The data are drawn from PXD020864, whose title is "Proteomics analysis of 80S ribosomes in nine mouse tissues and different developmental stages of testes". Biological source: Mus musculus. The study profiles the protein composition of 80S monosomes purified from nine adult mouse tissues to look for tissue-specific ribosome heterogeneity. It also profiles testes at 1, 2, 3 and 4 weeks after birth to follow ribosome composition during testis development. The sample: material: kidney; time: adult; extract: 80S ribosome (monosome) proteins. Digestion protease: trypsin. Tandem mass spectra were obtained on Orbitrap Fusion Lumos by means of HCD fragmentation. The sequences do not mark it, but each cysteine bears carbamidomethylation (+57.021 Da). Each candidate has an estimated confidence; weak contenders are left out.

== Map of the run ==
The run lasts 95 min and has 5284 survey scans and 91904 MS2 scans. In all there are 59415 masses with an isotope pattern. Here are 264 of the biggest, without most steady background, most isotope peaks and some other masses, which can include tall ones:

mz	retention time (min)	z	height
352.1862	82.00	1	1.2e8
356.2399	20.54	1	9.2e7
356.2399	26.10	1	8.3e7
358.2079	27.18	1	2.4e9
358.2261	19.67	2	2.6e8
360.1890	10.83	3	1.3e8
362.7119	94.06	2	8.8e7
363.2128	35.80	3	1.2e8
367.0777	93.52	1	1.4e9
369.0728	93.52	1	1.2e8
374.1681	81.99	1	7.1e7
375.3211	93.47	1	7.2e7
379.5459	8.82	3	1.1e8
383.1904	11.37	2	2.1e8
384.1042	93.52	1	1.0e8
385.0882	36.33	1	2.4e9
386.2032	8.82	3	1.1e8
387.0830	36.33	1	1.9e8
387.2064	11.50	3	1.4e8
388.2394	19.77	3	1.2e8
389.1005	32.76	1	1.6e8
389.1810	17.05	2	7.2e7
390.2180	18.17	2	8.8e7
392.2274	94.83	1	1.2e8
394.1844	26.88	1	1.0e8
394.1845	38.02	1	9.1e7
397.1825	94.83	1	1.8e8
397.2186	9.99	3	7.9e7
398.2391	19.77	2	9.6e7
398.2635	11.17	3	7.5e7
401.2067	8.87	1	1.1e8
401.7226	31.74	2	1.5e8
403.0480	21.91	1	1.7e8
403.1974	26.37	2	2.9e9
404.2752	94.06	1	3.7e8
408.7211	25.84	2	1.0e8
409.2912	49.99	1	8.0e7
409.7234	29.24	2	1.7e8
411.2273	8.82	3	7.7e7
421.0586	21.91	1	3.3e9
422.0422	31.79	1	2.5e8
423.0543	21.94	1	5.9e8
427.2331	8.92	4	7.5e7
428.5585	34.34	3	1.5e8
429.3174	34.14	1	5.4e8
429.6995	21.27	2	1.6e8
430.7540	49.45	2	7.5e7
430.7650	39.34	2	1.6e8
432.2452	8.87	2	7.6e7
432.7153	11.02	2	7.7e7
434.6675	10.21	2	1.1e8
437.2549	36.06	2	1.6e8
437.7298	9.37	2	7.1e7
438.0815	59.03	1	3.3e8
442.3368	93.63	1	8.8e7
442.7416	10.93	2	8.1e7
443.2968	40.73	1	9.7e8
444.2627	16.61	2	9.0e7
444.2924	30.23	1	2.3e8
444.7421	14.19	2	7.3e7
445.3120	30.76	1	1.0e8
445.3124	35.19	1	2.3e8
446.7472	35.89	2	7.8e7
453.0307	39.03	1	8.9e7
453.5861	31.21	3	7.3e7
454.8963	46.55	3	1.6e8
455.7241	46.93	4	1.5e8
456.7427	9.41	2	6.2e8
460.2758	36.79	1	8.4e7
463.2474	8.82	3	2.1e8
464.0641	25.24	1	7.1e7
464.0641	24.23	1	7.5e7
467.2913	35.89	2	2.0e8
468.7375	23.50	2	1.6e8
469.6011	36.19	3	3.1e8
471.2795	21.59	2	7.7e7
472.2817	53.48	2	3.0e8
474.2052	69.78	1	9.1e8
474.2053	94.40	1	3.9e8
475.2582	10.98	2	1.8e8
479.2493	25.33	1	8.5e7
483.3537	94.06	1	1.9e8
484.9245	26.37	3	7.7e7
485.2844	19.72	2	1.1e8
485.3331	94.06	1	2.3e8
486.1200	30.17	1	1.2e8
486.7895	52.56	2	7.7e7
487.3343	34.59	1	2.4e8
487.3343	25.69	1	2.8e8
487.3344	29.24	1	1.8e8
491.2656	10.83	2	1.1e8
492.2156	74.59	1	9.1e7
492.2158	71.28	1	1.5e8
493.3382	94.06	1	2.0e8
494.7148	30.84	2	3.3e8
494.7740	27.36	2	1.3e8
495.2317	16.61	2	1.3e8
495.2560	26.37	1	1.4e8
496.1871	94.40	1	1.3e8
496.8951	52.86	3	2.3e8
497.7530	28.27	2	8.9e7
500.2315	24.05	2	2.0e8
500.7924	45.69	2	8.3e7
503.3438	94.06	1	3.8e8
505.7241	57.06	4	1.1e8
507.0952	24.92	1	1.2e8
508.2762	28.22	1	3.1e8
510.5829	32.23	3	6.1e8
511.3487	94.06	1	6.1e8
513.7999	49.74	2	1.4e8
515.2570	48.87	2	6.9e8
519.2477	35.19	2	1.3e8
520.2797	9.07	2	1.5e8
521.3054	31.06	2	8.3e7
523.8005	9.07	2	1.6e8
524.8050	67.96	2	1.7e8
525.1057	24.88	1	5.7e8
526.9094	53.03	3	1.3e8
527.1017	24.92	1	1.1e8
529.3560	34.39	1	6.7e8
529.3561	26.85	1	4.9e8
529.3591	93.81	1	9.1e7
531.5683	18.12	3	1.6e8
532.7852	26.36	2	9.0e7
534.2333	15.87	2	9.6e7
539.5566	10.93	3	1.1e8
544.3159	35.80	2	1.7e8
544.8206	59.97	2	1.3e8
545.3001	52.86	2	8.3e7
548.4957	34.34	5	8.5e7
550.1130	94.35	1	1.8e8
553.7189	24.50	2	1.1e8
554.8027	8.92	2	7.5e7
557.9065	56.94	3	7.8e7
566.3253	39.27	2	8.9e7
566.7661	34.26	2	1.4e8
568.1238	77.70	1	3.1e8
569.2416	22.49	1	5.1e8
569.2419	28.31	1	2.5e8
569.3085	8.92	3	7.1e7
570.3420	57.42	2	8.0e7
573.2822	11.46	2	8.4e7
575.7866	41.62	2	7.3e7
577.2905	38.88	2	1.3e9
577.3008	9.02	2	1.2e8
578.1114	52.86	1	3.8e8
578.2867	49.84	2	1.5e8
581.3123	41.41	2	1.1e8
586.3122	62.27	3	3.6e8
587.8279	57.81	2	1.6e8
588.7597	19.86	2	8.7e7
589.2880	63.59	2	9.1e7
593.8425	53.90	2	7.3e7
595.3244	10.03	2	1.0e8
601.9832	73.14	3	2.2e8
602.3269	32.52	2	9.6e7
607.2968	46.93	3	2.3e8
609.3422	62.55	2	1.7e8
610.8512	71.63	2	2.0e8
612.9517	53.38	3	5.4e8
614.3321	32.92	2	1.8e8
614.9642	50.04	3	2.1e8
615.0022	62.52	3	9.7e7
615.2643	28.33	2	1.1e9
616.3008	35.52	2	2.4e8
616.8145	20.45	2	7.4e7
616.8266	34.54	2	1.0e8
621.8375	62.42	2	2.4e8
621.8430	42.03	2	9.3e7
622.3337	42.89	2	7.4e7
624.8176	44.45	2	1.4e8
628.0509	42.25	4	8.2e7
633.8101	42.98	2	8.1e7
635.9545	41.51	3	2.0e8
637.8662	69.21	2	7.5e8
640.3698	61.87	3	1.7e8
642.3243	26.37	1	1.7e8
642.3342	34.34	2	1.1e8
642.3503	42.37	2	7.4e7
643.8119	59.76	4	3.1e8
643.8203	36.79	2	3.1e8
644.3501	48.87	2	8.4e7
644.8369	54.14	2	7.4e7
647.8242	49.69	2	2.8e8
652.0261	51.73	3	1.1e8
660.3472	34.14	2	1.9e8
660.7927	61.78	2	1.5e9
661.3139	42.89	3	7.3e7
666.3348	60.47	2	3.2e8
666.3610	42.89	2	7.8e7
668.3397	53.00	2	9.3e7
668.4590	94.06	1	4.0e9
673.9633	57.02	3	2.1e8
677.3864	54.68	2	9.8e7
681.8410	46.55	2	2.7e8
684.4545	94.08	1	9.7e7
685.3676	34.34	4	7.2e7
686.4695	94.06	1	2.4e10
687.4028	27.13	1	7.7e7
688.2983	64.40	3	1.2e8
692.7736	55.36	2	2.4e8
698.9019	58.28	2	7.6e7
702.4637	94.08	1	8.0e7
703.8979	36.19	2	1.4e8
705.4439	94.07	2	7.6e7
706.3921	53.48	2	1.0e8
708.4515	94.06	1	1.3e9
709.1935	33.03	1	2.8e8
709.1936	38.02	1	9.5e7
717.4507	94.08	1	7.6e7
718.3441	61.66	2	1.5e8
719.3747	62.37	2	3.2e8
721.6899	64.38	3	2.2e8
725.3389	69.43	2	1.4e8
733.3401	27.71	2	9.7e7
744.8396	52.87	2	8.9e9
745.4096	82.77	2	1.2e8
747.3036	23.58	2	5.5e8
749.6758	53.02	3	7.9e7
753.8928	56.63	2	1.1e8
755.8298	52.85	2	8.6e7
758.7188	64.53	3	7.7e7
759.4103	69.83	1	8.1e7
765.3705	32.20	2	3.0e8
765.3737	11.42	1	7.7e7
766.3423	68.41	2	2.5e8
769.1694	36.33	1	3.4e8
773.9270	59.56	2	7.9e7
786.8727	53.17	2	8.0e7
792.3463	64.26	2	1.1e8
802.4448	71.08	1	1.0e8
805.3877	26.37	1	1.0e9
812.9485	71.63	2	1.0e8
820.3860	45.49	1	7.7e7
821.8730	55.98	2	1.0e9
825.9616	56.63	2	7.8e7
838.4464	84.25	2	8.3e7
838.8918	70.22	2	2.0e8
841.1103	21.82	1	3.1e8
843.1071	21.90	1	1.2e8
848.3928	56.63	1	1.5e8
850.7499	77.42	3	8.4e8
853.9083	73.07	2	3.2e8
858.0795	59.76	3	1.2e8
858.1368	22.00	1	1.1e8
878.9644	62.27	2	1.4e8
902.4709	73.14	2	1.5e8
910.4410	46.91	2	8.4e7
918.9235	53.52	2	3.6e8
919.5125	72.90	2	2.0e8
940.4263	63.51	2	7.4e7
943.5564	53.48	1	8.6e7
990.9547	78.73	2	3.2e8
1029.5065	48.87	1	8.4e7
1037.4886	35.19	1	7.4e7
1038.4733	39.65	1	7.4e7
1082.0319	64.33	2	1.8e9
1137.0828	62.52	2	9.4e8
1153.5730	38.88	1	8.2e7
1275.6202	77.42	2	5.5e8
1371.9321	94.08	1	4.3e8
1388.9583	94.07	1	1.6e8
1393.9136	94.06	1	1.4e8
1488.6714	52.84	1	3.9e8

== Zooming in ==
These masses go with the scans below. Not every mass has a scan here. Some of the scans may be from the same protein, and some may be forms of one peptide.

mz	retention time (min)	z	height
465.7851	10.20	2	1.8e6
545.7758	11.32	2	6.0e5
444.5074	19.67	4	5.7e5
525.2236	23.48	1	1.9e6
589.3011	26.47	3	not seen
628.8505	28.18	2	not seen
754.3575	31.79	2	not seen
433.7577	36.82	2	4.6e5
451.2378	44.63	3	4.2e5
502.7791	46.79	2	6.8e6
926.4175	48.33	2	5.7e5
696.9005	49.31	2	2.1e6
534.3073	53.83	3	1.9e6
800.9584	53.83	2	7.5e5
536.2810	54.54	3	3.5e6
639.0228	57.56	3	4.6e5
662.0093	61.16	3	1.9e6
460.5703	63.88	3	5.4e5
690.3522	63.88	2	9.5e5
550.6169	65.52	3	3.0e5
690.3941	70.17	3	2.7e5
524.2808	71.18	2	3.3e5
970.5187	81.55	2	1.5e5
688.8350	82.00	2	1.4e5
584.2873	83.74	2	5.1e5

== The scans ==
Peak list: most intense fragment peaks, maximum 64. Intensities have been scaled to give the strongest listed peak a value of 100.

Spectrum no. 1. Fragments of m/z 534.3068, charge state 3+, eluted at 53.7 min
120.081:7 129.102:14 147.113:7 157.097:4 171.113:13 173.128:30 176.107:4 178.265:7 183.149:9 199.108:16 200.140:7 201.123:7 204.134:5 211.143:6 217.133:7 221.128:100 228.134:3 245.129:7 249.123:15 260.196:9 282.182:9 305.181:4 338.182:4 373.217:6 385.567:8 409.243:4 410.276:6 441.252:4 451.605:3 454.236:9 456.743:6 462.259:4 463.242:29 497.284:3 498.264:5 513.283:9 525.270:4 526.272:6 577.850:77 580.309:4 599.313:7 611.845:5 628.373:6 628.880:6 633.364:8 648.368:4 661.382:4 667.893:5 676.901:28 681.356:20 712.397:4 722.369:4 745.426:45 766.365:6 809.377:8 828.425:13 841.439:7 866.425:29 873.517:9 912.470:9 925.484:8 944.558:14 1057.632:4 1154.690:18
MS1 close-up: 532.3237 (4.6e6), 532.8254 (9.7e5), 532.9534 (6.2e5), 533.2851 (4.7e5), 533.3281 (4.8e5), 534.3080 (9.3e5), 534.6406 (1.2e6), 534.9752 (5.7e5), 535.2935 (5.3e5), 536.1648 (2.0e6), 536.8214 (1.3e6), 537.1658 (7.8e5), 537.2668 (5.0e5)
Assigned peaks: 147.113 y1 +K | 204.134 y2 +G | 305.181 y3 +T | 648.368 y6 +PVF | 745.426 y7 +P | 373.217 y7²⁺ | 873.517 y8 +K | 944.558 y9 +A | 1057.632 y10 +I | 1154.690 y11 +P | 577.850 y11²⁺ | 628.373 y12²⁺ +T | 676.901 y13²⁺ +P | 451.605 y13³⁺ | 249.123 b2 +TF | 129.102 y1-H2O | 667.893 y13-H2O²⁺ | 526.272 b5-H2O | 221.128 a2 | 171.113 internal PT-CO | 183.149 internal PI-CO | 199.108 internal PT | 200.140 internal AK | 211.143 internal PI | 217.133 internal FP-CO | 245.129 internal FP | 282.182 internal PIA | 409.243 internal PTPI | 410.276 internal PIAK | 441.252 internal PPVF | 120.081 Imm-F | 628.880 y12²⁺ iso1
Call: TFPTPIAKPPVFTGK
Certainty: 99%
Also possible: none found

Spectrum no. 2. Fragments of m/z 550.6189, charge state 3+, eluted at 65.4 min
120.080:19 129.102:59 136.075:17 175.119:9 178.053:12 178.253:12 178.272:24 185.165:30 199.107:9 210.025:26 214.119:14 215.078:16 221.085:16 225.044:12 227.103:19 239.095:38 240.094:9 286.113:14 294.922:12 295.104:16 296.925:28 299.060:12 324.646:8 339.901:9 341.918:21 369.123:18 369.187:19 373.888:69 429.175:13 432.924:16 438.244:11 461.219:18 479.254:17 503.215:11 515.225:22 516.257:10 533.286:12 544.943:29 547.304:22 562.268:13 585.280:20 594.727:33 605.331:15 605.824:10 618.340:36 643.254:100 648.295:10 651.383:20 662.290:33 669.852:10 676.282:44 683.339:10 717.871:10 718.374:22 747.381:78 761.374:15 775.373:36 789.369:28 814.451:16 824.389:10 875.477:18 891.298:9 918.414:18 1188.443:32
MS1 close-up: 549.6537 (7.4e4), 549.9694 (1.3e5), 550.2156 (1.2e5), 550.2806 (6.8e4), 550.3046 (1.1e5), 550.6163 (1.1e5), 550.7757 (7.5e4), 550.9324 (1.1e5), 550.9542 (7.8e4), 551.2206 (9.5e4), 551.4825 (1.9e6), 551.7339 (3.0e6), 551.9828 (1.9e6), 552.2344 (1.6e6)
Assigned peaks: 175.119 y1 +R | 547.304 y4 +MQI | 618.340 y5 +A | 747.381 y6 +E | 875.477 y7 +K | 438.244 y7²⁺ | 515.225 b4 | 662.290 b5 +F | 775.373 b6 +I | 544.943 p-NH3³⁺ | 120.080 Imm-F
Call: [Carbamyl]-AREDFIKEAMQIR
Certainty: 55%
Also possible: anything else (45%)

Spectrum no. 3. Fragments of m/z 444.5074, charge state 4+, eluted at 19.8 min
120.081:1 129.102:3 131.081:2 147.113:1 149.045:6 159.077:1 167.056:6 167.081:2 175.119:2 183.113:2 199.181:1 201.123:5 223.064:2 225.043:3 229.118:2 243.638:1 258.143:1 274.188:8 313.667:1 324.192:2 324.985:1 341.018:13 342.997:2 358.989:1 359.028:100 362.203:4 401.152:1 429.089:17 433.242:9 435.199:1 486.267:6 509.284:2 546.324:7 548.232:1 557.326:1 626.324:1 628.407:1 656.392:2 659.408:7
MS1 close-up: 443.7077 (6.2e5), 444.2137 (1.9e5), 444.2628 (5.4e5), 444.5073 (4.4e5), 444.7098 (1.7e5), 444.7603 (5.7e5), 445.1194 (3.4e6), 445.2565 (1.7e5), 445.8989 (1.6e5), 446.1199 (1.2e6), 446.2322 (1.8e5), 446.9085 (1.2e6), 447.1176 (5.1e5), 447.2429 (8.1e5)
Assigned peaks: 147.113 y1 +K | 509.284 y4 +PHQ | 557.326 b5 | 656.392 b6 +V | 129.102 y1-H2O | 258.143 y2-NH3
Call: RGLVMVKPGSIQPHQK
Certainty: 90%
Also possible: none found

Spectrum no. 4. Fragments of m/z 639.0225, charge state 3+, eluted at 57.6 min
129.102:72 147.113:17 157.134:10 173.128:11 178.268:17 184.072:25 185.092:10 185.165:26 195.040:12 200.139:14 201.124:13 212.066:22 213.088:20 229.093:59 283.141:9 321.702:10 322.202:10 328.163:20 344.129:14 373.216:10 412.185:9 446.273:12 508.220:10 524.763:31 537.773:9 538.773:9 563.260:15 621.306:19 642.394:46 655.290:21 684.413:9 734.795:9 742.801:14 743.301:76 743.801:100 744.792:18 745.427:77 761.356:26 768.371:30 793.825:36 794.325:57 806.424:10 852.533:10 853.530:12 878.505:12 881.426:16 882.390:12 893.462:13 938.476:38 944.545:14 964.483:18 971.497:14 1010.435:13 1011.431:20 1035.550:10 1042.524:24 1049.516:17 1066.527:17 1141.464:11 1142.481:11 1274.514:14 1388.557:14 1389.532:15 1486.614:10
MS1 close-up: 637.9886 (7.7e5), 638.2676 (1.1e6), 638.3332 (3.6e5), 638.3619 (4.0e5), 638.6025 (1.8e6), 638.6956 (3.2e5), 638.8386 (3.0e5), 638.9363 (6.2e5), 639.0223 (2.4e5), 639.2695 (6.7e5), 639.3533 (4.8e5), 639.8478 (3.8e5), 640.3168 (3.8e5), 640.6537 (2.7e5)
Assigned peaks: -
Call: unassigned

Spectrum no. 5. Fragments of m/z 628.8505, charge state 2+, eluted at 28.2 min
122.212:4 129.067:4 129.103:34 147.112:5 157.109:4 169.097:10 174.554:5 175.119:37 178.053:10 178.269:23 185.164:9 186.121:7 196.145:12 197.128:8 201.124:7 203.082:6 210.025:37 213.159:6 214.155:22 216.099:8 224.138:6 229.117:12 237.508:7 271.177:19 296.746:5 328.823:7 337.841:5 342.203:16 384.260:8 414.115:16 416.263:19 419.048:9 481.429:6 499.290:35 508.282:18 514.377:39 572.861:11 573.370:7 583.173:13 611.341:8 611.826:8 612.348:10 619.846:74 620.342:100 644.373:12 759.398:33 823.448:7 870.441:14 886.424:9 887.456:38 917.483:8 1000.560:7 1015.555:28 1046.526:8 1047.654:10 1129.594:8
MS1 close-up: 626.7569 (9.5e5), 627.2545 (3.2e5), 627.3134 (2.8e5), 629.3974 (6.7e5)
Assigned peaks: 175.119 y1 +R | 416.263 y3 +QL | 644.373 y5 +LD | 759.398 y6 +D | 887.456 y7 +Q | 1015.555 y8 +K | 508.282 y8²⁺ | 157.109 y1-H2O | 271.177 y2-NH3 | 870.441 y7-NH3 | 224.138 b2-H2O | 214.155 a2 | 619.846 p-H2O²⁺ | 620.342 p-NH3²⁺ | 201.124 internal DL-CO | 229.117 internal DL
Call: QIKQDLDQLR
Certainty: 99%
Also possible: none found

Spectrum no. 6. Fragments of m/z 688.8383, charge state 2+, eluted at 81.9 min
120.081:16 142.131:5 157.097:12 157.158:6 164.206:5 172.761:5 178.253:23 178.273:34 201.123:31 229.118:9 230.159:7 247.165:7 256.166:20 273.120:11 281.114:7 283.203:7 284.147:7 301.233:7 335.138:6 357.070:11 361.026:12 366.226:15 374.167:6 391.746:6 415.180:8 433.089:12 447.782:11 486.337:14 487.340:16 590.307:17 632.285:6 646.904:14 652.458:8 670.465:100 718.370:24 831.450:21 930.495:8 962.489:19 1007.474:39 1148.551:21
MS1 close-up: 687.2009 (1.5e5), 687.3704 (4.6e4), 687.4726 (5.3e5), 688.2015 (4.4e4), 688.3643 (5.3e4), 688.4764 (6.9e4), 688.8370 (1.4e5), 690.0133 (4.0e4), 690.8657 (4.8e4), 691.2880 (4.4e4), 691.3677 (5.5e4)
Assigned peaks: 590.307 y5 | 718.370 y6 +Q | 831.450 y7 +L | 962.489 y8 +M | 1148.551 y10 +GE | 229.118 b2 +DL | 415.180 b4 +GE | 201.123 a2
Call: DLGEMLQTWGAR
Certainty: 90%
Also possible: none found

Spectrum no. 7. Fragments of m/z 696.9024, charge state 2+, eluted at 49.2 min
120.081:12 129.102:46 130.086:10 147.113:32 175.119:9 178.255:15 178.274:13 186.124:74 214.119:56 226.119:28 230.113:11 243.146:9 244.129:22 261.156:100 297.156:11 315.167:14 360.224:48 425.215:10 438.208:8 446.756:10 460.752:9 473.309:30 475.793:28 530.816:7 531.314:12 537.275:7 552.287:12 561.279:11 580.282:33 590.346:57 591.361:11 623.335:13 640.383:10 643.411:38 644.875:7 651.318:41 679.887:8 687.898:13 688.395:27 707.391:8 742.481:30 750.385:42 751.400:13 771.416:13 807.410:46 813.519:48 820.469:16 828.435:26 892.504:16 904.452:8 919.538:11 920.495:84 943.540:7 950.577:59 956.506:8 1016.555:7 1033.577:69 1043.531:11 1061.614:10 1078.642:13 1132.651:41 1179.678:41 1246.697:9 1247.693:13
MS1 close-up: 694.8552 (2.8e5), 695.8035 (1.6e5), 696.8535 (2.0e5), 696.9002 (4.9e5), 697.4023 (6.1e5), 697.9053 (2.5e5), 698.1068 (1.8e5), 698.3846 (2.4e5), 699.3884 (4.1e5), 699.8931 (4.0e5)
Assigned peaks: 147.113 y1 +K | 261.156 y2 +N | 360.224 y3 +V | 473.309 y4 +L | 552.287 b4 | 920.495 b8 | 460.752 b8²⁺ | 1033.577 b9 +L | 1132.651 b10 +V | 1246.697 b11 +N | 129.102 y1-H2O | 130.086 y1-NH3 | 243.146 y2-H2O | 244.129 y2-NH3 | 1016.555 b9-NH3 | 892.504 a8 | 687.898 p-H2O²⁺ | 688.395 p-NH3²⁺ | 120.081 Imm-F | 1247.693 b11 iso1
Call: TFFRISAPLVNK
Certainty: 90%
Also possible: none found

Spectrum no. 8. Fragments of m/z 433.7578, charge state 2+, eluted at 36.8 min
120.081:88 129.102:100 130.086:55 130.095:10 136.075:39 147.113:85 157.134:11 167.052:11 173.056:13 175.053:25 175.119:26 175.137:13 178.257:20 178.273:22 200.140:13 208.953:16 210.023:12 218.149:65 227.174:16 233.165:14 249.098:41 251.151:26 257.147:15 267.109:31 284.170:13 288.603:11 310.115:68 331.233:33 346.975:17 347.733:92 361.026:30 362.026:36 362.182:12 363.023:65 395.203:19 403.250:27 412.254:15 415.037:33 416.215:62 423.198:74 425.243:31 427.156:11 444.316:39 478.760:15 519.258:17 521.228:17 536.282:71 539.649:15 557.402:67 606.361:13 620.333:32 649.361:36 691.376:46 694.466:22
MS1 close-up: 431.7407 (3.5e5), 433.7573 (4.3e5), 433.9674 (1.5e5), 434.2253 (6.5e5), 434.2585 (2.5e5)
Assigned peaks: 147.113 y1 +K | 218.149 y2 +A | 331.233 y3 +L | 444.316 y4 +L | 557.402 y5 +L | 694.466 y6 +H | 347.733 y6²⁺ | 173.056 b1 +[Carbamyl]-E | 310.115 b2 +H | 423.198 b3 +L | 536.282 b4 +L | 649.361 b5 +L | 129.102 y1-H2O | 130.086 y1-NH3 | 200.140 y2-H2O | 395.203 a3 | 425.243 p-NH3²⁺ | 227.174 internal LL | 251.151 internal HL
Call: [Carbamyl]-EHLLLAK
Certainty: 90%
Also possible: none found

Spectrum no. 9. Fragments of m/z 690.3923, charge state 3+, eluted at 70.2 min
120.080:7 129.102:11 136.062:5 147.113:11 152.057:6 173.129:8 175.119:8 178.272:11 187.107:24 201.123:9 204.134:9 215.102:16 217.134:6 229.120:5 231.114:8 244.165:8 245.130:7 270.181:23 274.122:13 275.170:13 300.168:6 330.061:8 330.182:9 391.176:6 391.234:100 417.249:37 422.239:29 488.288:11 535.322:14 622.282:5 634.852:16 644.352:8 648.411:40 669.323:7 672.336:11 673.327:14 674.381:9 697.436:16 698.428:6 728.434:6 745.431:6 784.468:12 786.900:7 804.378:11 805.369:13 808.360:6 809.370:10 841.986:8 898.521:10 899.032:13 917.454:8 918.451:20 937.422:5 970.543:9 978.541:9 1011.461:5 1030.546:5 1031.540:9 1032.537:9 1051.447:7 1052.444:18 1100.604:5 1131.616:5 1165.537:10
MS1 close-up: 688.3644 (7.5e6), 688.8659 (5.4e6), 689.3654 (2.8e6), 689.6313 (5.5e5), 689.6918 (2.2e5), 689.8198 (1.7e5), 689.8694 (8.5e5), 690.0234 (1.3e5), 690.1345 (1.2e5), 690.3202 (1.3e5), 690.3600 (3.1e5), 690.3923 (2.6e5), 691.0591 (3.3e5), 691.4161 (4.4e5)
Assigned peaks: 175.119 y1 +R | 697.436 y6 | 784.468 y7 +S | 970.543 y8 +W | 841.986 y14²⁺ | 898.521 y15²⁺ +L | 978.541 y16²⁺ +C | 274.122 b2 +IC
Call: ICLDILKDKWSPALQIR
Certainty: 90%
Also possible: none found

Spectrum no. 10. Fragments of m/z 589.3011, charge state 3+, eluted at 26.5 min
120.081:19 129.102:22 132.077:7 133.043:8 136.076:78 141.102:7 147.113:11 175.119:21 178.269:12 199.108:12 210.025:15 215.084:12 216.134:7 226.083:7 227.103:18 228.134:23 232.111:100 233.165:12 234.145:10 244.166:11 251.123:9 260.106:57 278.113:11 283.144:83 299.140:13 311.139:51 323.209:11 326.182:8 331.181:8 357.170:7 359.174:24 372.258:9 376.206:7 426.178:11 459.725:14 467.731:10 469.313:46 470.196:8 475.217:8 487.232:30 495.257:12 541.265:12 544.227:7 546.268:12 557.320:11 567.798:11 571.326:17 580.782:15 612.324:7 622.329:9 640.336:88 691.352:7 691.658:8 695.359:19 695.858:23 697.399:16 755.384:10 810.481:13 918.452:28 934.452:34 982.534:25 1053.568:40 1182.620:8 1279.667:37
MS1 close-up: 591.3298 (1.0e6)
Assigned peaks: 147.113 y1 +K | 372.258 y3 +PK | 469.313 y4 +P | 697.399 y6 +NN | 810.481 y7 +L | 982.534 y9 +GD | 1053.568 y10 +A | 1182.620 y11 +E | 1279.667 y12 +P | 640.336 y12²⁺ | 260.106 b2 +CV | 359.174 b3 +V | 487.232 b4 +Q | 129.102 y1-H2O | 695.359 y13-H2O²⁺ | 695.858 y13-NH3²⁺ | 133.043 a1 | 232.111 a2 | 331.181 a3 | 199.108 internal PE-CO | 227.103 internal PE | 228.134 internal VQ | 323.209 internal PPK
Call: CVVQPEAGDLNNPPKK
Certainty: 99%
Also possible: none found

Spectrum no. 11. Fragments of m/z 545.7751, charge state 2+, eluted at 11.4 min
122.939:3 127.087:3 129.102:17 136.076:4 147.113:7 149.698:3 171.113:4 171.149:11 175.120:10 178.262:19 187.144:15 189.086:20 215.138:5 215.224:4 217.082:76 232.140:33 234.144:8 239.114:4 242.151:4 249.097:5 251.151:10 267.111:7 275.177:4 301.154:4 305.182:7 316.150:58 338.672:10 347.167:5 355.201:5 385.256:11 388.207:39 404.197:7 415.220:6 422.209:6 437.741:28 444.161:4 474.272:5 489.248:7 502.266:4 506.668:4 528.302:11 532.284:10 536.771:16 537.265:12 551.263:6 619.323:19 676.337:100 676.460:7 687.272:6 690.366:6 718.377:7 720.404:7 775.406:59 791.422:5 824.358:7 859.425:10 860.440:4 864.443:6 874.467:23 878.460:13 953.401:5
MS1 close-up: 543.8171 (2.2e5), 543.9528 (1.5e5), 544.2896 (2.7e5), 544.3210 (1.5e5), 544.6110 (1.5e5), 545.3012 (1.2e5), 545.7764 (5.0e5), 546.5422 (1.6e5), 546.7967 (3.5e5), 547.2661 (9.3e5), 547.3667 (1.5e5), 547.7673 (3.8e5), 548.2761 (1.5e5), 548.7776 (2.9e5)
Assigned peaks: 175.120 y1 +R | 232.140 y2 +G | 347.167 y3 +D | 532.284 y5 +GK | 619.323 y6 +S | 676.337 y7 +G | 338.672 y7²⁺ | 775.406 y8 +V | 388.207 y8²⁺ | 874.467 y9 +V | 437.741 y9²⁺ | 502.266 y10²⁺ +E | 217.082 b2 +SE | 316.150 b3 +V | 415.220 b4 +V | 859.425 b9 | 301.154 y6-H2O²⁺ | 189.086 a2 | 536.771 p-H2O²⁺ | 537.265 p-NH3²⁺
Call: SEVVGSGKDGR
Certainty: 99%
Also possible: none found

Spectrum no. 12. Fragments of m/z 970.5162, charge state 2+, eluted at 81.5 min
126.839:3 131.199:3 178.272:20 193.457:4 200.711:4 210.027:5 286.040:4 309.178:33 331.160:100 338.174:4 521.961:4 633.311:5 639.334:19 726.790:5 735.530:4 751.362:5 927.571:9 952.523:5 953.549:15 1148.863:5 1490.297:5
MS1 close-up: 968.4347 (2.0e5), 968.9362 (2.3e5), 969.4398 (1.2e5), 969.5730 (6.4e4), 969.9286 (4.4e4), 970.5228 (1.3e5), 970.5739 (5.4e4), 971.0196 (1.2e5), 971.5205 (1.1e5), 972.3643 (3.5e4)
Assigned peaks: 633.311 y5 | 953.549 b9
Call: VQRLQGSALQQPFHSSR selected as M+1
Certainty: 60%
Also possible: anything else (40%)

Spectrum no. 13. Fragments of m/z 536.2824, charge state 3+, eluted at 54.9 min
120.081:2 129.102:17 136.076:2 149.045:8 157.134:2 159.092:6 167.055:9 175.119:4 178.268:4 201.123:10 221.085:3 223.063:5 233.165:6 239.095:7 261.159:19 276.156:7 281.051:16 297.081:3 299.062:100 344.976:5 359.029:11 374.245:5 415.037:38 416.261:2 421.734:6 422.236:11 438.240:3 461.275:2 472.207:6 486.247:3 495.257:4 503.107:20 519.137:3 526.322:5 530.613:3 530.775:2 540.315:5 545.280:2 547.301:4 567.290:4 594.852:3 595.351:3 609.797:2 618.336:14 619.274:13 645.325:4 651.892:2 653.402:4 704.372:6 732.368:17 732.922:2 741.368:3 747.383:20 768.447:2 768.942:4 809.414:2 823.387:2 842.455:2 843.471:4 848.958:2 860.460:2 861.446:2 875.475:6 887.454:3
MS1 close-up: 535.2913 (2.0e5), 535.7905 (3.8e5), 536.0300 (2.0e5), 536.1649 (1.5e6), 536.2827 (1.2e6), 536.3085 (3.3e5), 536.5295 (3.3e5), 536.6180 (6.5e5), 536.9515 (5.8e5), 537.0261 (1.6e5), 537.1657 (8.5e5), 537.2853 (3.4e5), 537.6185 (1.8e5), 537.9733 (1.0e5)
Assigned peaks: 175.119 y1 +R | 416.261 y3 +QI | 547.301 y4 +M | 618.336 y5 +A | 747.383 y6 +E | 875.475 y7 +K | 438.240 y7²⁺ | 472.207 b4 | 619.274 b5 +F | 732.368 b6 +I | 860.460 b7 +K | 495.257 b8²⁺ +E | 530.775 b9²⁺ +A | 842.455 b7-H2O | 421.734 b7-H2O²⁺ | 486.247 b8-H2O²⁺ | 704.372 a6 | 530.613 p-NH3³⁺ | 120.081 Imm-F
Call: AREDFIKEAMQIR
Certainty: 99%
Also possible: none found

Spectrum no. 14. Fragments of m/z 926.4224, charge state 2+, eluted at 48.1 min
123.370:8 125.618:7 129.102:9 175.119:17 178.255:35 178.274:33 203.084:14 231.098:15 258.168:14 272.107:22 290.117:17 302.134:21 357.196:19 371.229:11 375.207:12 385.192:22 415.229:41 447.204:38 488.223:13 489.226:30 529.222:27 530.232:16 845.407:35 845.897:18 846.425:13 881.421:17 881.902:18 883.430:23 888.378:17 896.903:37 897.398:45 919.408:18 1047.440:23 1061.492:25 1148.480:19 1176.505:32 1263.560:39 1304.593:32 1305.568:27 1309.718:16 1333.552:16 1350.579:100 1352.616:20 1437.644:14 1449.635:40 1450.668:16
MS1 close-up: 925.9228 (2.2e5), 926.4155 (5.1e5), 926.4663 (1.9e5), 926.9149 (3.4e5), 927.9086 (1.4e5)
Assigned peaks: 175.119 y1 +R | 845.407 y7 | 1061.492 y9 +SE | 1176.505 y10 +D | 1263.560 y11 +S | 1350.579 y12 +S | 1449.635 y13 +V | 203.084 b2 +AM | 290.117 b3 +S | 1333.552 y12-NH3 | 881.902 y16-H2O²⁺ | 272.107 b3-H2O | 385.192 b4-H2O
Call: AMSLVSSDSEGEQNELR
Certainty: 99%
Also possible: none found

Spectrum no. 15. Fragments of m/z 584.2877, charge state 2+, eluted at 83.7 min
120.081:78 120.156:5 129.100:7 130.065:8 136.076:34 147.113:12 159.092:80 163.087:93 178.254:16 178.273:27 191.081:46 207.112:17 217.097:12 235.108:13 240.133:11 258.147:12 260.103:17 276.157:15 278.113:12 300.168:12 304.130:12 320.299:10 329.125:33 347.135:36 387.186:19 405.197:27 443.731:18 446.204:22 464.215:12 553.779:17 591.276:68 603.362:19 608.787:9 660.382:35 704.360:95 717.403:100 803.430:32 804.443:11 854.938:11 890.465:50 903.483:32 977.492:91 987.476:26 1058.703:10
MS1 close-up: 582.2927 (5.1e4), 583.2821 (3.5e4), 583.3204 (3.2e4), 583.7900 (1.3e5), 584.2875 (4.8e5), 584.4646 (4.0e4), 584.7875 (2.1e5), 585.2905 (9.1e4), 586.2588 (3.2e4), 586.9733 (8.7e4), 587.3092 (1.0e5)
Assigned peaks: 147.113 y1 +K | 276.157 y2 +E | 405.197 y3 +E | 591.276 y4 +W | 704.360 y5 +L | 803.430 y6 +V | 890.465 y7 +S | 977.492 y8 +S | 191.081 b1 +[Carbamyl]-F | 278.113 b2 +S | 464.215 b4 +SV | 129.100 y1-H2O | 258.147 y2-H2O | 387.186 y3-H2O | 260.103 b2-H2O | 347.135 b3-H2O | 446.204 b4-H2O | 163.087 a1 | 300.168 internal LW | 120.081 Imm-F | 159.092 Imm-W
Call: [Carbamyl]-FSSVLWEEK
Certainty: 90%
Also possible: none found

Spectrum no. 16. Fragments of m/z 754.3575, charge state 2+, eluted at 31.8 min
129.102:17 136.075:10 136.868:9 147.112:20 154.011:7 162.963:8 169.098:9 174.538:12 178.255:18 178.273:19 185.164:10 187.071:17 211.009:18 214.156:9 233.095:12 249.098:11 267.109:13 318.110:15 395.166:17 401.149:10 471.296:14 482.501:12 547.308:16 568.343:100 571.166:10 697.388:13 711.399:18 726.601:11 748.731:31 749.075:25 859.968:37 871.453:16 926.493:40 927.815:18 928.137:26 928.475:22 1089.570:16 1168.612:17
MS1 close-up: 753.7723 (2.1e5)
Assigned peaks: 147.112 y1 +K | 471.296 y4 +PVQ | 568.343 y5 +P | 697.388 y6 +E | 926.493 y8 +TQ | 1089.570 y9 +Y | 187.071 b2 +GE | 318.110 b3 +M | 129.102 y1-H2O | 401.149 b4-H2O | 136.075 Imm-Y
Call: GEMTYTQEPPVQK
Certainty: 99%
Also possible: none found

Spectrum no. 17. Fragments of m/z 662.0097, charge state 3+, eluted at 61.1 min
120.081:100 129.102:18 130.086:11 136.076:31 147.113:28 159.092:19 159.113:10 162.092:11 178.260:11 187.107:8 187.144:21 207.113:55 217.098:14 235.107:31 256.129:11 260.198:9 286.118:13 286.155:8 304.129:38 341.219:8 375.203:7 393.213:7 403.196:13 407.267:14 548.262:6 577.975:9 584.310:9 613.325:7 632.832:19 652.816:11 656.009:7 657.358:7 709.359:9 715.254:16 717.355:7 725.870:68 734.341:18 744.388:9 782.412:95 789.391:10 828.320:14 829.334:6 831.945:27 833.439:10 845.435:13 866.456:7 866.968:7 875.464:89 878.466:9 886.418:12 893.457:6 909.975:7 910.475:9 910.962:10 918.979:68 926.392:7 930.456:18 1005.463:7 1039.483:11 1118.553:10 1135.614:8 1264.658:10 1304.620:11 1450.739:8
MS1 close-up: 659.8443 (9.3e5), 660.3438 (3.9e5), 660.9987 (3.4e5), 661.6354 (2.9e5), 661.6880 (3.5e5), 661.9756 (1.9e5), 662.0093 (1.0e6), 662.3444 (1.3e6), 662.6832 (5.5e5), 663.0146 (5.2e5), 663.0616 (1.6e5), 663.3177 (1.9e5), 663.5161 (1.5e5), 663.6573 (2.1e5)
Assigned peaks: 147.113 y1 +K | 260.198 y2 +I | 407.267 y3 +F | 878.466 y7 | 1135.614 y9 +EK | 1264.658 y10 +E | 632.832 y10²⁺ | 1450.739 y11 +W | 725.870 y11²⁺ | 782.412 y12²⁺ +L | 831.945 y13²⁺ +V | 875.464 y14²⁺ +S | 918.979 y15²⁺ +S | 235.107 b2 +FS | 789.391 b13²⁺ | 129.102 y1-H2O | 130.086 y1-NH3 | 717.355 y11-NH3²⁺ | 866.456 y14-H2O²⁺ | 909.975 y15-H2O²⁺ | 910.475 y15-NH3²⁺ | 217.098 b2-H2O | 304.129 b3-H2O | 403.196 b4-H2O | 207.113 a2 | 656.009 p-H2O³⁺ | 159.113 internal SV-CO | 187.107 internal SV | 120.081 Imm-F | 159.092 Imm-W
Call: FSSVLWEEKAREDFIK
Certainty: 99%
Also possible: none found

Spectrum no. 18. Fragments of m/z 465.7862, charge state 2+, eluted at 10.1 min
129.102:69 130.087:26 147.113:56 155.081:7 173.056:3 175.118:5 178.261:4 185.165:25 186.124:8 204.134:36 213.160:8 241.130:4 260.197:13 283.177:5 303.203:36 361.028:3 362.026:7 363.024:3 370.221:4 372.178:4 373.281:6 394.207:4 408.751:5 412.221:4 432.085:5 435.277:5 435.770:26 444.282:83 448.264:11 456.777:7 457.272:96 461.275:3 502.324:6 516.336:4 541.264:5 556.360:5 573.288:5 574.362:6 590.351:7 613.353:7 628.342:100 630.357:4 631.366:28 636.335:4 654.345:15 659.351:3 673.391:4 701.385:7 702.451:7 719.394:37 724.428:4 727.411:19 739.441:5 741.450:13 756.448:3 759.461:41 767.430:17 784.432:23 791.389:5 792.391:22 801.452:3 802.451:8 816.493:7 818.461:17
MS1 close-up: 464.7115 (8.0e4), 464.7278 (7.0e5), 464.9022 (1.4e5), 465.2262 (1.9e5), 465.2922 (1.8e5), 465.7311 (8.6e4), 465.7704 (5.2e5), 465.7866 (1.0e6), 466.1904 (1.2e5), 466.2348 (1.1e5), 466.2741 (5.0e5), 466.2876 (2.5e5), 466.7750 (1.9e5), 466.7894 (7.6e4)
Assigned peaks: 147.113 y1 +K | 260.197 y2 +L | 373.281 y3 +L | 502.324 y4 +E | 631.366 y5 +E | 759.461 y6 +K | 129.102 y1-H2O | 130.087 y1-NH3 | 613.353 y5-H2O | 741.450 y6-H2O | 283.177 b2-NH3 | 412.221 b3-NH3 | 541.264 b4-NH3 | 654.345 b5-NH3 | 767.430 b6-NH3 | 456.777 p-H2O²⁺ | 457.272 p-NH3²⁺ | 372.178 internal EEL
Call: [Carbamyl]-KKEELLK
Certainty: 70%
Also possible: K[Carbamyl]KEELLK (15%)
Localization is not certain.

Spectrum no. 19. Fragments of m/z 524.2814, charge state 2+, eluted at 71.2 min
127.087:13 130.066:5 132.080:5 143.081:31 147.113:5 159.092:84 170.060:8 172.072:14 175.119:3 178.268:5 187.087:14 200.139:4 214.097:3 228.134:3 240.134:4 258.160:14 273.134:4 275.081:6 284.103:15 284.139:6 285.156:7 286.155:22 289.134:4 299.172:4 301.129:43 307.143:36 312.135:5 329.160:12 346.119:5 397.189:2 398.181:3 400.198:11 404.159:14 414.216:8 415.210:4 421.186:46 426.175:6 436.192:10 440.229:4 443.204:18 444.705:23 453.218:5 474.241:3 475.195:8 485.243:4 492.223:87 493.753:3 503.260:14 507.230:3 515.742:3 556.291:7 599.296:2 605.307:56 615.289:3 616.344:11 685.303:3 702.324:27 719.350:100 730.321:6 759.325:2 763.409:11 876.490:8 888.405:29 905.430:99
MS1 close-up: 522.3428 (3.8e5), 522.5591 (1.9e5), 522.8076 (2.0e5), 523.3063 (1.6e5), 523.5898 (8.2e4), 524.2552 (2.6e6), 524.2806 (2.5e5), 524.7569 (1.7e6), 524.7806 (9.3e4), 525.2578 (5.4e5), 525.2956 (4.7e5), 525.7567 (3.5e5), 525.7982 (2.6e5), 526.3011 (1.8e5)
Assigned peaks: 175.119 y1 +R | 503.260 y5 | 616.344 y6 +L | 763.409 y7 +F | 876.490 y8 +I | 172.072 b1 +[Carbamyl]-Q | 285.156 b2 +I | 485.243 y5-H2O | 414.216 b3-H2O
Call: [Carbamyl]-QIFLGGVDR
Certainty: 40%
Also possible: anything else (60%)

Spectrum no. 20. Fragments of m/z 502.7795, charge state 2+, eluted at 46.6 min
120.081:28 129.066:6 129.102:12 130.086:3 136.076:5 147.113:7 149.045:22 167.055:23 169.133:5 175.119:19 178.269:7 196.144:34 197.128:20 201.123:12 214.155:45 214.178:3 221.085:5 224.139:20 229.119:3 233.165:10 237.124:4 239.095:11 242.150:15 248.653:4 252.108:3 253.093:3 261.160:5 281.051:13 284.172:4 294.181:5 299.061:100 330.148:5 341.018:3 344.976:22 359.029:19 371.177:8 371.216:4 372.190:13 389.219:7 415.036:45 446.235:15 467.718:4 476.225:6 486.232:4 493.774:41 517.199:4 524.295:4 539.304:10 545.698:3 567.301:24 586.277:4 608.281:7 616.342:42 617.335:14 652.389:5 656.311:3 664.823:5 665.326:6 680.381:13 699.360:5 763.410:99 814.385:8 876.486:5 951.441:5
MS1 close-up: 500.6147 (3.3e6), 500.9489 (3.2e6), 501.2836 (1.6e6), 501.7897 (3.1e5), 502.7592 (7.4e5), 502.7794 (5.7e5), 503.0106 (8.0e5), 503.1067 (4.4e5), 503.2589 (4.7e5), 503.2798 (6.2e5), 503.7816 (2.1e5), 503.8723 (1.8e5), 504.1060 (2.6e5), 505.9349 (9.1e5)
Assigned peaks: 175.119 y1 +R | 446.235 y4 +GVD | 763.410 y7 +FLG | 876.486 y8 +I | 242.150 b2 +QI | 389.219 b3 +F | 616.342 b6 +LGG | 486.232 y5-NH3 | 224.139 b2-H2O | 372.190 b3-NH3 | 214.155 a2 | 493.774 p-H2O²⁺ | 120.081 Imm-F
Call: QIFLGGVDR
Certainty: 99%
Also possible: none found

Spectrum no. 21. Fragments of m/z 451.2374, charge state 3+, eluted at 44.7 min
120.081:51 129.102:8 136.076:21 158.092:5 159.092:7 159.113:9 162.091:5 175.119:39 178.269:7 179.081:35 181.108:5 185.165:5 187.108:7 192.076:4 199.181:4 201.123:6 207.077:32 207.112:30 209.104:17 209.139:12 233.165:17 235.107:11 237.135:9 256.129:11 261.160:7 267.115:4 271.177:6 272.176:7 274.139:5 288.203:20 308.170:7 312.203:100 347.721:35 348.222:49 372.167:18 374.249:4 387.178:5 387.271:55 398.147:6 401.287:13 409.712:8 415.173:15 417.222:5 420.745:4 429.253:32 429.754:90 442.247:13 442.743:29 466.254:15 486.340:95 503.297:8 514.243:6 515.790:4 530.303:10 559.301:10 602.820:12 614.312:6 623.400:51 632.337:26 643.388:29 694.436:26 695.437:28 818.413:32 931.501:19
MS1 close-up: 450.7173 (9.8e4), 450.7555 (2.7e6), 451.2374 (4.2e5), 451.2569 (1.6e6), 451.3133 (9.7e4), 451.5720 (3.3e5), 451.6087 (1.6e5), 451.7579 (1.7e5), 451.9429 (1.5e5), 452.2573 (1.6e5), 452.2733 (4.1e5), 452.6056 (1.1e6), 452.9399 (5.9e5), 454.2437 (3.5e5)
Relative to scan 17, the neutral mass is about 632.32 Da lighter. Recurring here: that scan's b2. Shifted by that mass, divided by the ion's charge: that scan's y9 to 503.297 (y4 here), y10 to 632.337 (y5 here), y11 to 818.413 (y6 here), y11²⁺ to 409.712 (y6²⁺ here), y12²⁺ to 466.254 (y7²⁺ here).
Assigned peaks: 175.119 y1 +R | 374.249 y3 +KA | 503.297 y4 +E | 632.337 y5 +E | 818.413 y6 +W | 409.712 y6²⁺ | 931.501 y7 +L | 466.254 y7²⁺ | 515.790 y8²⁺ +V | 559.301 y9²⁺ +S | 602.820 y10²⁺ +S | 235.107 b2 +FS | 158.092 y1-NH3 | 207.112 a2 | 256.129 internal SSV-H2O | 274.139 internal SSV | 120.081 Imm-F | 159.092 Imm-W
Call: FSSVLWEEKAR
Certainty: 99%
Also possible: none found

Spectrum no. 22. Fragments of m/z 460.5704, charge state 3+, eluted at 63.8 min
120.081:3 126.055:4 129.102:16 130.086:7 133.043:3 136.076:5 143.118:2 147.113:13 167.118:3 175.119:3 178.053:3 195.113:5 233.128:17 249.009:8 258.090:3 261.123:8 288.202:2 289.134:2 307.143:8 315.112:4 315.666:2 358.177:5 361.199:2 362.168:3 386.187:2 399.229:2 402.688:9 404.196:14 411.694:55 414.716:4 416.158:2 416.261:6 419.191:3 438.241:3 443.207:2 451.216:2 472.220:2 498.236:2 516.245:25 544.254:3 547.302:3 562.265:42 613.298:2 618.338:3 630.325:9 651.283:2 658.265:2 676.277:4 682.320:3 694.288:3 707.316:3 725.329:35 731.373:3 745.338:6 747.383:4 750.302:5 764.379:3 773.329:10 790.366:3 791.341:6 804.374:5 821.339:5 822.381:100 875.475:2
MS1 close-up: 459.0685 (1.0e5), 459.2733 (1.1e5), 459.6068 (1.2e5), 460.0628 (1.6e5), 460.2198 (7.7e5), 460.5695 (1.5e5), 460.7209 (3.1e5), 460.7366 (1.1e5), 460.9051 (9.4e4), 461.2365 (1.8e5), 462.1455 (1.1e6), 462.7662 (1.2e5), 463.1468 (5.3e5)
Against scan 13, this peptide measures about 227.14 Da lighter. Recurring here: scan 13's y1, y3, y4, y5, y6, y7 and y7²⁺.
Assigned peaks: 175.119 y1 +R | 288.202 y2 +I | 416.261 y3 +Q | 547.302 y4 +M | 618.338 y5 +A | 747.383 y6 +E | 875.475 y7 +K | 438.241 y7²⁺ | 745.338 b6-NH3 | 120.081 Imm-F
Call: EDFIKEAMQIR
Certainty: 90%
Also possible: none found

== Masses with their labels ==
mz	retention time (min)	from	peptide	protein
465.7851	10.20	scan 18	[Carbamyl]-KKEELLK (site uncertain)	Itpr1 (or a close relative)
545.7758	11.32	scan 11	SEVVGSGKDGR	Dbt
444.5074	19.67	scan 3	RGLVMVKPGSIQPHQK	Tufm
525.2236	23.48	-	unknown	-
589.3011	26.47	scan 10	CVVQPEAGDLNNPPKK	Itpr1
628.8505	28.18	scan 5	QIKQDLDQLR	Itpr1
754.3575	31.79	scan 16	GEMTYTQEPPVQK	Osbpl3
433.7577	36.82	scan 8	[Carbamyl]-EHLLLAK	Tufm
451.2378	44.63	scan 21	FSSVLWEEKAR	Dhrs4
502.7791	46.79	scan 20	QIFLGGVDR	Slc25a4
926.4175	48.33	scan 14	AMSLVSSDSEGEQNELR	Itpr1
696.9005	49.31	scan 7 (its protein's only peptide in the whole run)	TFFRISAPLVNK	Coq10b (rests on one peptide)
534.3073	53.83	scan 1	TFPTPIAKPPVFTGK	Dbt
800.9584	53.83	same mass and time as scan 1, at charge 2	TFPTPIAKPPVFTGK	Dbt
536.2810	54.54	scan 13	AREDFIKEAMQIR	Dhrs4
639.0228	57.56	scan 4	unknown	-
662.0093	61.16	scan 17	FSSVLWEEKAREDFIK	Dhrs4
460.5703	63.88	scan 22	EDFIKEAMQIR	Dhrs4
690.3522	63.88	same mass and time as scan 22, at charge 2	EDFIKEAMQIR	Dhrs4
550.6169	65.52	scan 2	[Carbamyl]-AREDFIKEAMQIR (uncertain)	Dhrs4, if the peptide is right
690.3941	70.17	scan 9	ICLDILKDKWSPALQIR	Ube2n
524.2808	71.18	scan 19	[Carbamyl]-QIFLGGVDR (only a guess)	Slc25a4, if the peptide is right
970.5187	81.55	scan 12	VQRLQGSALQQPFHSSR selected as M+1 (uncertain)	Ccdc22, if the peptide is right
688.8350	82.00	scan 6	DLGEMLQTWGAR	Ccdc22
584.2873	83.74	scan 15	[Carbamyl]-FSSVLWEEK	Dhrs4

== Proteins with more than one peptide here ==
- Scans 1 and 11: 2 peptides of Lipoamide acyltransferase component of branched-chain alpha-keto acid dehydrogenase complex, mitochondrial (Dbt, P53395). These scans cover residues 189-199 and 236-250 of its 482 residues.
- Scans 3 and 8: 2 peptides of Elongation factor Tu, mitochondrial (Tufm, Q8BFR5). These scans cover residues 163-169 and 336-351 of its 452 residues.
- Scans 5, 10, 14 and 18: 4 peptides of Inositol 1,4,5-trisphosphate-gated calcium channel ITPR1 (Itpr1, P11881). These scans cover residues 37-52, 1114-1123, 2601-2607 and 2679-2695 of its 2749 residues. 1 of the peptides could also come from a close relative.
- Scans 13, 15, 17, 21 and 22: 5 peptides of Dehydrogenase/reductase SDR family member 4 (Dhrs4, Q99LB2). These scans cover residues 220-241 of its 279 residues. Scan 2 may belong here too.